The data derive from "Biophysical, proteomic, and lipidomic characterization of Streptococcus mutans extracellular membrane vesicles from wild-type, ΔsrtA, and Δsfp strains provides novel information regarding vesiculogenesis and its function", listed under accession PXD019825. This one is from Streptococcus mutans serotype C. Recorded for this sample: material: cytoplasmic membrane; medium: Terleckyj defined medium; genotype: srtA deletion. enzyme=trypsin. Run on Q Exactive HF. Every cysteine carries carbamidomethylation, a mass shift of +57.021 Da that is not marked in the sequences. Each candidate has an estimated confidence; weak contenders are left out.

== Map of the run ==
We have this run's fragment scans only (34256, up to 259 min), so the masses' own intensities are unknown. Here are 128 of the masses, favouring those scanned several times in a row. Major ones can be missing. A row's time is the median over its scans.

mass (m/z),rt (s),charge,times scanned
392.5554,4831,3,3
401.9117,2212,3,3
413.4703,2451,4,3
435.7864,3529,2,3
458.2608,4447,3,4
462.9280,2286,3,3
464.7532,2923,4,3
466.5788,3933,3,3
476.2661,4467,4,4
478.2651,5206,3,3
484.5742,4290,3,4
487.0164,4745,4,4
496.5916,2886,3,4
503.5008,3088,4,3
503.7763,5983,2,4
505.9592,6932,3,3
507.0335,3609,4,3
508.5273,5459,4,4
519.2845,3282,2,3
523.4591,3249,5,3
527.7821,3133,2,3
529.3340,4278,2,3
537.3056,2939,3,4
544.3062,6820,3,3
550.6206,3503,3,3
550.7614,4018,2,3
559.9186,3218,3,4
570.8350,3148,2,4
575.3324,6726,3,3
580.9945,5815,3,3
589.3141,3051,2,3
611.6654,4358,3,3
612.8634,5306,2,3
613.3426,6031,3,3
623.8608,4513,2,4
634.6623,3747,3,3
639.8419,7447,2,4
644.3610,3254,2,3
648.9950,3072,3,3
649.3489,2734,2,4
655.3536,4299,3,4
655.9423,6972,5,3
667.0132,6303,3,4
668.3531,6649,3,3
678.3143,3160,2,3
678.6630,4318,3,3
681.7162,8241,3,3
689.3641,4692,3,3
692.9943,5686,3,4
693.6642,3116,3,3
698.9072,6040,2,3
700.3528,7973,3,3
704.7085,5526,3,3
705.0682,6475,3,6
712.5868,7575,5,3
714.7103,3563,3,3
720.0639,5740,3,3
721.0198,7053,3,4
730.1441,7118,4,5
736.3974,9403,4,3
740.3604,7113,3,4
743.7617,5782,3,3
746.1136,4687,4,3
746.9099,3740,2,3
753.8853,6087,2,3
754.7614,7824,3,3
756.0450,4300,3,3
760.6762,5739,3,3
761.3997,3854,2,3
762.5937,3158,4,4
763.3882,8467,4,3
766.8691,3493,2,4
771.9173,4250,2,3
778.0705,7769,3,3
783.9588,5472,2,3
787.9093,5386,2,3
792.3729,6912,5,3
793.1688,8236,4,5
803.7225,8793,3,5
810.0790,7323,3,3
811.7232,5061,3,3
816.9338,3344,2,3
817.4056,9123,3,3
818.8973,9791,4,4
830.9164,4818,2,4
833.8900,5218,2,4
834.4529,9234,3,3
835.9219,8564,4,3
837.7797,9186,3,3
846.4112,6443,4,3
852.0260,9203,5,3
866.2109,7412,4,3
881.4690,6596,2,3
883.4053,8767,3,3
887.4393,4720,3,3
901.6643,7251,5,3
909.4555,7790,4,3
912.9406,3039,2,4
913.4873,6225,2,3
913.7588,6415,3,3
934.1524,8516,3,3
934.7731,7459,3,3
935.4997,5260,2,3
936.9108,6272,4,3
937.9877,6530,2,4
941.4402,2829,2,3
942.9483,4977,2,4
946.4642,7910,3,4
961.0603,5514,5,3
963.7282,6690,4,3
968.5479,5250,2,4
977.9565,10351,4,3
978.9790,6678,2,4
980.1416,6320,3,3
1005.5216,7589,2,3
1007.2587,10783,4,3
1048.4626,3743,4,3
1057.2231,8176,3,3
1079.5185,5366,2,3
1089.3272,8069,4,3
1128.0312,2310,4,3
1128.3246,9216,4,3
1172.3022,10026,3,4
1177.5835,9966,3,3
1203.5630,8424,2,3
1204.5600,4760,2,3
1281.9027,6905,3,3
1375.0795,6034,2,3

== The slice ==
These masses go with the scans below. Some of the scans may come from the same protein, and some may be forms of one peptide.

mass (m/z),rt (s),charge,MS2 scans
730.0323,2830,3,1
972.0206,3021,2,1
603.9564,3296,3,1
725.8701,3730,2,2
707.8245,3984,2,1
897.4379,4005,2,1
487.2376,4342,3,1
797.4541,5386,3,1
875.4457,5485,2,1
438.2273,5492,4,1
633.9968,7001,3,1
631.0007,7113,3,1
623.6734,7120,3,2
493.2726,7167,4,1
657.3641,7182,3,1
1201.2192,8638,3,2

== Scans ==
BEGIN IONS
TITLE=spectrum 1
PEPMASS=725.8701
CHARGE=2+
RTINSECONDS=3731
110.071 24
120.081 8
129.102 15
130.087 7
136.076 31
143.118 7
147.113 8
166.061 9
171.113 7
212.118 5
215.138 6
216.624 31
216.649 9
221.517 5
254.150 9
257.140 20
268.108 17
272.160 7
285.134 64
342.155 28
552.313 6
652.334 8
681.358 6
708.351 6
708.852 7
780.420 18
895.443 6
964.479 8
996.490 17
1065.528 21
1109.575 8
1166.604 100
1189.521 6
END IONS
Interpretation: FHGLTDVETIYR (confidence 99%)
Ions assigned: 110.071 = imm H, 120.081 = imm F, 136.076 = imm Y, 143.118 = internal GL-CO, 171.113 = internal GL, 215.138 = internal LT, 254.150 = internal GLT-H2O, 257.140 = a2, 272.160 = internal GLT, 285.134 = b2, 342.155 = b3, 552.313 = y4, 652.334 = y11++, 681.358 = y5, 780.420 = y6, 895.443 = y7, 996.490 = y8, 1109.575 = y9, 1166.604 = y10

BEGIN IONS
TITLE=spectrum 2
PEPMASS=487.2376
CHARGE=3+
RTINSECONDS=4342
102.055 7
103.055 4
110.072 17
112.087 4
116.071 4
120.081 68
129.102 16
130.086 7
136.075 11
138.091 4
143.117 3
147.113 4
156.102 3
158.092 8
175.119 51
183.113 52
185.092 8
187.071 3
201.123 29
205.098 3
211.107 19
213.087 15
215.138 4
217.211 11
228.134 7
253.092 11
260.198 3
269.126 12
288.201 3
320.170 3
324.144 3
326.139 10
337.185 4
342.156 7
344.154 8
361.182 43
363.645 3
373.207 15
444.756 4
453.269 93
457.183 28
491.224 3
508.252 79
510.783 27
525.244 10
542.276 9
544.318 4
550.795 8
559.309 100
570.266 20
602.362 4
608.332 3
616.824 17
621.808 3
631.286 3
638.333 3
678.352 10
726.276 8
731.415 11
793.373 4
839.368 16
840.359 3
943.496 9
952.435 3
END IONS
Interpretation: GFHDIPDGLFGER (confidence 99%)
Ions assigned: 102.055 = imm E, 110.072 = imm H, 112.087 = imm R-NH3, 120.081 = imm F, 158.092 = y1-NH3, 175.119 = y1, 205.098 = b2, 324.144 = b3-H2O, 342.156 = b3, 344.154 = y3-NH3, 361.182 = y3, 457.183 = b4, 491.224 = y4-NH3, 508.252 = y4, 542.276 = a5, 570.266 = b5, 678.352 = y6, 839.368 = b8

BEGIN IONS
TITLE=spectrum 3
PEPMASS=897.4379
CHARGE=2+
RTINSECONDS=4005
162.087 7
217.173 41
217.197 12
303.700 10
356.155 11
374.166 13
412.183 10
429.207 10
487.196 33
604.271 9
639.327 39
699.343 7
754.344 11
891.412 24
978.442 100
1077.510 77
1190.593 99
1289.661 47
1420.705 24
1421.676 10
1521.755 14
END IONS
Interpretation: SGQTMVLVSHDMSFVR (confidence 99%)
Ions assigned: 356.155 = b4-H2O, 374.166 = b4, 487.196 = b5-H2O, 604.271 = b6, 639.327 = y5, 699.343 = b7-H2O, 754.344 = y6, 891.412 = y7, 978.442 = y8, 1077.510 = y9, 1190.593 = y10, 1289.661 = y11, 1420.705 = y12, 1521.755 = y13

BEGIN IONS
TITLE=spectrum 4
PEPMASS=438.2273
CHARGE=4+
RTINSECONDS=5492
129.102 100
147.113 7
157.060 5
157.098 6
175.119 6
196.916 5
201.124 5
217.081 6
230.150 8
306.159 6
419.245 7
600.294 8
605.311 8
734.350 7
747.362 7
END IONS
Interpretation: KADIGDFLGVEGEIMR (confidence 90%)
Ions assigned: 175.119 = y1, 306.159 = y2, 419.245 = y3, 600.294 = b6, 605.311 = y5, 734.350 = y6, 747.362 = b7

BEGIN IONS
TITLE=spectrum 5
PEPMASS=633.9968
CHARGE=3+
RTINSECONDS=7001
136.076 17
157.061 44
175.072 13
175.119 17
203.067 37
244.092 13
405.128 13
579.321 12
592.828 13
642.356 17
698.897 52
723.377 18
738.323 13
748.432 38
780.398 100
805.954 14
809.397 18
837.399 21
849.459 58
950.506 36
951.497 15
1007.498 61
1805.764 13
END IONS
Interpretation: unknown

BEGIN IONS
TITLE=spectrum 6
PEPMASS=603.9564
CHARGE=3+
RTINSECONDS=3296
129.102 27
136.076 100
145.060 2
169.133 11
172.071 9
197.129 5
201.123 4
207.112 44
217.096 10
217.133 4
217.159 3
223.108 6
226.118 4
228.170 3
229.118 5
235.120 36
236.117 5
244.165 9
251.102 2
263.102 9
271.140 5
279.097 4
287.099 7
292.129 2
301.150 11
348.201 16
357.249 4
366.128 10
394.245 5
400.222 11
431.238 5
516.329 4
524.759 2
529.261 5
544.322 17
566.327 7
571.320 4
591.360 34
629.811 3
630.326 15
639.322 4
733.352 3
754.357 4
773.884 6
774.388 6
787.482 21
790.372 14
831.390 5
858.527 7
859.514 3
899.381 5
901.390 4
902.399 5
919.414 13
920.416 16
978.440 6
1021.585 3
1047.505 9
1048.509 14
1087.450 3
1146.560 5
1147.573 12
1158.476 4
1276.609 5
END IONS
Relative to scan 3, this peptide measures about 15.99 Da heavier. Recurring here: that scan's y5, y6 and y8.
Interpretation: SGQTM(+15.99)VLVSHDMSFVR (confidence 90%)
Ions assigned: 145.060 = b2, 639.322 = y5, 733.352 = b7, 754.357 = y6, 978.440 = y8
Looks chimeric with: AYDGDKGPNTGGMGAYAPVPHLPK/4 at m/z 604.05, with 244.165 = y2, 357.249 = y3, 591.360 = y5, 787.482 = y7, 1021.585 = y9

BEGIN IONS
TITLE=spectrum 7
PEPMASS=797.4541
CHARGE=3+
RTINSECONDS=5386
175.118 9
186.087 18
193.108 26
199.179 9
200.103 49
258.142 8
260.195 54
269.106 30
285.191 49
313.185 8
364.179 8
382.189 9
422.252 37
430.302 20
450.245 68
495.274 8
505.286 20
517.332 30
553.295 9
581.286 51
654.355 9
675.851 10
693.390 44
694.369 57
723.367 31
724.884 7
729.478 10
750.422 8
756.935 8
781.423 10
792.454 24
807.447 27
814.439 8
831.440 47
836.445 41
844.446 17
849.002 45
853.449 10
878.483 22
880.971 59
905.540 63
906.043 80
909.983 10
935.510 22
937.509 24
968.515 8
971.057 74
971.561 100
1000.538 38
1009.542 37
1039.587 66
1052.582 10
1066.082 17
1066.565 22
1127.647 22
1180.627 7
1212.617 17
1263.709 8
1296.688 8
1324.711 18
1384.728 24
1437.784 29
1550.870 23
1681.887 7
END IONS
Interpretation: AAGIHMILATQRPSVDVISGLIK (confidence 99%)
Ions assigned: 200.103 = b3, 258.142 = internal ISG, 260.195 = y2, 269.106 = internal HM, 285.191 = a4, 313.185 = b4, 382.189 = internal IHM, 422.252 = a5, 430.302 = y4, 450.245 = b5, 495.274 = internal IHMI, 517.332 = y5, 581.286 = b6, 694.369 = b7, 729.478 = y7, 756.935 = y14++, 792.454 = y15++, 807.447 = b8, 831.440 = b16++, 849.002 = y16++, 878.483 = b9, 880.971 = b17++, 905.540 = y17++, 906.043 = y17++ isotope, 937.509 = b18++, 971.057 = y18++, 971.561 = y18++ isotope, 1000.538 = b20-H2O++, 1009.542 = b20++, 1039.587 = y19++, 1066.082 = b21++, 1127.647 = y11, 1263.709 = b12

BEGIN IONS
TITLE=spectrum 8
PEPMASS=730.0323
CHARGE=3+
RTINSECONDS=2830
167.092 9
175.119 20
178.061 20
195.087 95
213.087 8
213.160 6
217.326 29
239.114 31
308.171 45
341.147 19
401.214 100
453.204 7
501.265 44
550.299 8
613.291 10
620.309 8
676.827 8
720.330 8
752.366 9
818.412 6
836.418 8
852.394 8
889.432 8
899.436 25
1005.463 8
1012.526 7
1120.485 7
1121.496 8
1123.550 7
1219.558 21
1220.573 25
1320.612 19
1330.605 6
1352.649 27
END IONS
Interpretation: GHILEQGTPDQLFNHPQEK (confidence 90%)
Ions assigned: 167.092 = a2, 195.087 = b2, 213.087 = internal PD, 308.171 = b3, 341.147 = internal PDQ, 501.265 = y4, 550.299 = b5, 620.309 = y5-H2O, 676.827 = y11++, 752.366 = y6, 818.412 = b8-H2O, 836.418 = b8, 899.436 = y7, 1012.526 = y8, 1123.550 = y9-NH3, 1352.649 = y11

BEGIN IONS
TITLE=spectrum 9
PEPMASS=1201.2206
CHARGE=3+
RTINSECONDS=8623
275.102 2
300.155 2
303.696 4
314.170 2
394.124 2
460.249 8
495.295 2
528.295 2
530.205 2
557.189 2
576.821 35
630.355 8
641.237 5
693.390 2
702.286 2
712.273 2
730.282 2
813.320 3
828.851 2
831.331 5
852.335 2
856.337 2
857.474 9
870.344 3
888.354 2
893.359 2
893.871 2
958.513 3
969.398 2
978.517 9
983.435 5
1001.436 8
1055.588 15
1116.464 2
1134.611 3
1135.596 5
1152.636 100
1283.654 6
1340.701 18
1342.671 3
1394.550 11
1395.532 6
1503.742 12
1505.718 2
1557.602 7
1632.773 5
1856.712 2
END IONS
Interpretation: ELGDDEATGIDYDYVEALEYGMPPTGGLGIGIDR (confidence 99%)
Ions assigned: 300.155 = b3, 314.170 = internal EAL, 394.124 = internal DYD, 460.249 = y4, 528.295 = y11++, 530.205 = b5, 576.821 = y12++, 630.355 = y6, 641.237 = b6-H2O, 702.286 = a7, 712.273 = b7-H2O, 730.282 = b7, 813.320 = b8-H2O, 831.331 = b8, 857.474 = y9, 870.344 = b9-H2O, 888.354 = b9, 958.513 = y10, 983.435 = b10-H2O, 1001.436 = b10, 1055.588 = y11, 1116.464 = b11, 1134.611 = y12-H2O, 1135.596 = y12-NH3, 1152.636 = y12, 1283.654 = y13, 1340.701 = y14, 1394.550 = b13, 1503.742 = y15, 1557.602 = b14, 1632.773 = y16

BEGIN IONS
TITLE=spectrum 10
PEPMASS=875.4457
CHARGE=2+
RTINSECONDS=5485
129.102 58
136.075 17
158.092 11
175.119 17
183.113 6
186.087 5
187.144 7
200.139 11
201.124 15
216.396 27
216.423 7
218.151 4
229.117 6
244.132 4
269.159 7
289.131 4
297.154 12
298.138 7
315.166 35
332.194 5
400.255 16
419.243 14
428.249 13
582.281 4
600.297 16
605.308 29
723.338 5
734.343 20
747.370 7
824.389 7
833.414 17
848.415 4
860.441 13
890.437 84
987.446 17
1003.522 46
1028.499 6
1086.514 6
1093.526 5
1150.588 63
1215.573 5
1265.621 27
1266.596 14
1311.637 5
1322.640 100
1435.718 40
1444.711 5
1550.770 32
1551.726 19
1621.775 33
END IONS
The same neutral mass as scan 4, in a different charge state and at about the same time. Shared peaks include scan 4's b6, b7, y1, y3, y5 and y6.
Interpretation: KADIGDFLGVEGEIMR (confidence 99%)
Ions assigned: 158.092 = y1-NH3, 175.119 = y1, 183.113 = b2-NH3, 200.139 = b2, 289.131 = y2-NH3, 297.154 = b3-H2O, 298.138 = b3-NH3, 315.166 = b3, 400.255 = a4, 419.243 = y3, 428.249 = b4, 582.281 = b6-H2O, 600.297 = b6, 605.308 = y5, 734.343 = y6, 747.370 = b7, 833.414 = y7, 860.441 = b8, 890.437 = y8, 1003.522 = y9, 1150.588 = y10, 1265.621 = y11, 1322.640 = y12, 1435.718 = y13, 1444.711 = b14, 1550.770 = y14, 1621.775 = y15
Looks chimeric with: EVLDSRGNPTLEVEVYTESGAFGR/3 at m/z 875.76, with 229.117 = b2, 723.338 = y7, 824.389 = y8, 987.446 = y9, 1086.514 = y10

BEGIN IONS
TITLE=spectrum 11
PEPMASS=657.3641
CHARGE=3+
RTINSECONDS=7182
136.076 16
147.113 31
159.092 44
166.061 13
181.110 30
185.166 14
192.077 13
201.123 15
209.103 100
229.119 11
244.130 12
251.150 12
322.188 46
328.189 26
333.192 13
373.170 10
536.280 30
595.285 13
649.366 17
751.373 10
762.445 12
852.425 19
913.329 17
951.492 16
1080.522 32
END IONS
Interpretation: AHIVDLIKEVTGVDFWK (confidence 99%)
Ions assigned: 147.113 = y1, 159.092 = imm W, 181.110 = a2, 201.123 = internal VT, 209.103 = b2, 229.119 = internal DL, 251.150 = internal HI, 322.188 = b3, 333.192 = y2, 373.170 = internal TGVD, 536.280 = b5, 595.285 = y4, 649.366 = b6, 751.373 = y6, 762.445 = b7, 852.425 = y7, 951.492 = y8, 1080.522 = y9

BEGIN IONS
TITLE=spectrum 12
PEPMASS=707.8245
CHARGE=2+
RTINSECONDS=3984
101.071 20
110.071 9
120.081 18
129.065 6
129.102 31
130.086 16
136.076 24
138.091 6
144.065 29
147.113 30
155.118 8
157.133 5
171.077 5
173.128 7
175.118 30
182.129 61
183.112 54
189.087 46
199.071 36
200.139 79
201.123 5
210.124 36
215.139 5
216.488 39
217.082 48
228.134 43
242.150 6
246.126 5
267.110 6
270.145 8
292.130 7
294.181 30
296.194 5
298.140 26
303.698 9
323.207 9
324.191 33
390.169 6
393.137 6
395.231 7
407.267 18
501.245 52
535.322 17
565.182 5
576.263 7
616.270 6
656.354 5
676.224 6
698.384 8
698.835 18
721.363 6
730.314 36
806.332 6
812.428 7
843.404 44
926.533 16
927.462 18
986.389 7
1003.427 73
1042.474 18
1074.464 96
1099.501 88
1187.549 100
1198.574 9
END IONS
Interpretation: DTVGDDNYQIFK (confidence 99%)
Ions assigned: 101.071 = imm Q, 120.081 = imm F, 129.102 = y1-H2O, 130.086 = y1-NH3, 136.076 = imm Y, 147.113 = y1, 189.087 = a2, 199.071 = b2-H2O, 217.082 = b2, 294.181 = y2, 298.140 = b3-H2O, 393.137 = internal DNY, 407.267 = y3, 535.322 = y4, 698.384 = y5, 698.835 = prec-H2O++, 812.428 = y6, 927.462 = y7, 1042.474 = y8, 1099.501 = y9, 1198.574 = y10
Looks chimeric with: QVLACLNDYYR/2 at m/z 707.84, with 175.118 = y1, 228.134 = b2, 501.245 = y3, 616.270 = y4, 730.314 = y5, 843.404 = y6, 1003.427 = y7, 1074.464 = y8, 1187.549 = y9

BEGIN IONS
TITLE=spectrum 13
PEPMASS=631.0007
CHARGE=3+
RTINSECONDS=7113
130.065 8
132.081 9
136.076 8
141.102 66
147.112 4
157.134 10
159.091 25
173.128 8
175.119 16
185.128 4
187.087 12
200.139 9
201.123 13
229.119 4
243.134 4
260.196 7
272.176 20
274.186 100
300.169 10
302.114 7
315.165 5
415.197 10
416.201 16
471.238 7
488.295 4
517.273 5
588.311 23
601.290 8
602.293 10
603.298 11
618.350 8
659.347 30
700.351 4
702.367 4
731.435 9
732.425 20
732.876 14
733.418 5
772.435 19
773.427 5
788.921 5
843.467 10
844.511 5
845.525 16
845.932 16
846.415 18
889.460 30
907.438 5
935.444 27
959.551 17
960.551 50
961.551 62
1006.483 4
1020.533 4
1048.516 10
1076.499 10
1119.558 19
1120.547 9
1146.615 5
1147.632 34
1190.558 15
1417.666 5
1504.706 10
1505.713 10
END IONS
Interpretation: ISNLADDLALALAAQDVR plus a sodium ion in place of a proton (+21.982 Da), site not determined (confidence 90%)
Ions assigned: 173.128 = a2, 175.119 = y1, 201.123 = b2, 274.186 = y2, 315.165 = b3, 517.273 = y4, 588.311 = y5, 659.347 = y6, 772.435 = y7, 788.921 = y15++, 843.467 = y8, 845.932 = y16++, 889.460 = y17++, 935.444 = b9, 1020.533 = a10, 1048.516 = b10, 1119.558 = b11

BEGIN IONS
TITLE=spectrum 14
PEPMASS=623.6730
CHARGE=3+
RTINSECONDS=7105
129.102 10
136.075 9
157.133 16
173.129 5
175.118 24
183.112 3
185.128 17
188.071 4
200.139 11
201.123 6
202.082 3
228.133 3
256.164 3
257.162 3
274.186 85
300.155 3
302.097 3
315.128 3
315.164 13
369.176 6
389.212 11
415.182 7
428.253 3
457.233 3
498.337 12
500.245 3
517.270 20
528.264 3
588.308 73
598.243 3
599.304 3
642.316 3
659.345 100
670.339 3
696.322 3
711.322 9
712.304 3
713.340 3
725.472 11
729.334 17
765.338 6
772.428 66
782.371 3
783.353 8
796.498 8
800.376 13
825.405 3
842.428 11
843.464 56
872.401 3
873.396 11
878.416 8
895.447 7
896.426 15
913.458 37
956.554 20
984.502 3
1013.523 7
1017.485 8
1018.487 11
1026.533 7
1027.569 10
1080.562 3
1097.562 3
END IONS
Compared with scan 13, the neutral mass is about 21.98 Da lighter. Recurring here: that scan's b3, y1, y2, y4, y5, y6, y7 and y8. Moved by the same mass: that scan's b9 to 913.458, b10 to 1026.533.
Interpretation: ISNLADDLALALAAQDVR (confidence 99%)
Ions assigned: 157.133 = internal LA-CO, 173.129 = a2, 175.118 = y1, 183.112 = b2-H2O, 185.128 = internal LA, 200.139 = internal NL-CO, 201.123 = b2, 202.082 = internal SN, 228.133 = internal NL, 256.164 = internal ALA, 257.162 = y2-NH3, 274.186 = y2, 300.155 = internal LAD, 302.097 = internal ADD, 315.128 = internal AQD, 315.164 = b3, 389.212 = y3, 415.182 = internal LADD, 428.253 = b4, 500.245 = y4-NH3, 517.270 = y4, 588.308 = y5, 642.316 = y6-NH3, 659.345 = y6, 711.322 = b7-H2O, 712.304 = b7-NH3, 729.334 = b7, 772.428 = y7, 825.405 = b8-NH3, 842.428 = b8, 843.464 = y8, 895.447 = b9-H2O, 896.426 = b9-NH3, 913.458 = b9, 956.554 = y9, 1026.533 = b10, 1080.562 = b11-NH3

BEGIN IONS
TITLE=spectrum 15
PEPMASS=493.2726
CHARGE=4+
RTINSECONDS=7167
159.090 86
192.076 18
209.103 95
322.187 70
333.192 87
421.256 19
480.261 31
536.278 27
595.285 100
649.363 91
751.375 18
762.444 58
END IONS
The same neutral mass as scan 11, at another charge and at about the same time. Shared peaks include that scan's b2, b3, b5, b6, b7, y2, y4 and y6.
Interpretation: AHIVDLIKEVTGVDFWK (confidence 99%)
Ions assigned: 159.090 = imm W, 209.103 = b2, 322.187 = b3, 333.192 = y2, 421.256 = b4, 480.261 = y3, 536.278 = b5, 595.285 = y4, 649.363 = b6, 751.375 = y6, 762.444 = b7

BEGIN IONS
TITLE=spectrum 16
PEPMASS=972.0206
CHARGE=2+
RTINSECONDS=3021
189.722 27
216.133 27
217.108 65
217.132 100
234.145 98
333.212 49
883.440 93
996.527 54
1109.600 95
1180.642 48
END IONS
Interpretation: RQQNNIELIASENVVSK at M+1 (confidence 90%)
Ions assigned: 216.133 = y2-H2O, 234.145 = y2, 333.212 = y3, 883.440 = b7, 996.527 = b8, 1109.600 = b9, 1180.642 = b10

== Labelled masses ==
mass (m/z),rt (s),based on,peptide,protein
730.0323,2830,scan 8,GHILEQGTPDQLFNHPQEK,Amino acid ABC transporter ATP-binding protein (A0AAX1K045)
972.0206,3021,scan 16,RQQNNIELIASENVVSK at M+1,glyA
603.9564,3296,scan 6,SGQTM(+15.99)VLVSHDMSFVR,Amino acid ABC transporter ATP-binding protein (A0AAX1K045)
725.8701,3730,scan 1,FHGLTDVETIYR,lysS
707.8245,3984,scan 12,DTVGDDNYQIFK,lysS
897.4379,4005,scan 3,SGQTMVLVSHDMSFVR,Amino acid ABC transporter ATP-binding protein (A0AAX1K045)
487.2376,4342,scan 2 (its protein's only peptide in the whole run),GFHDIPDGLFGER,DUF1912 family protein (A0AAX1K3G7) (rests on one peptide)
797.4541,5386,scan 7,AAGIHMILATQRPSVDVISGLIK,ftsK
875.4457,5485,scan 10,KADIGDFLGVEGEIMR,lysS
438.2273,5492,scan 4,KADIGDFLGVEGEIMR,lysS
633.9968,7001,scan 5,unassigned,-
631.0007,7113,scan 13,ISNLADDLALALAAQDVR with a sodium ion in place of a proton (+21.982 Da); the site is not settled,ftsK
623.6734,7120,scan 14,ISNLADDLALALAAQDVR,ftsK
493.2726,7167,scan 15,AHIVDLIKEVTGVDFWK,lysS
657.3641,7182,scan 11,AHIVDLIKEVTGVDFWK,lysS
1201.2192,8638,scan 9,ELGDDEATGIDYDYVEALEYGMPPTGGLGIGIDR,lysS

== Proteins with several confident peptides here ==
- Scans 1, 4, 9, 10, 11, 12 and 15: 5 peptides of Lysine--tRNA ligase (lysS, Q8DUW8). These scans cover residues 97-124, 151-162, 321-337 and 442-475 of its 496 residues.
- Scans 3, 6 and 8: 2 peptides of Amino acid ABC transporter ATP-binding protein (IGS65_005605, A0AAX1K045). These scans cover residues 188-203 and 215-233 of its 247 residues.
- Scans 7, 13 and 14: 2 peptides of DNA translocase FtsK (ftsK, Q8DSX7). These scans cover residues 384-401 and 607-629 of its 787 residues.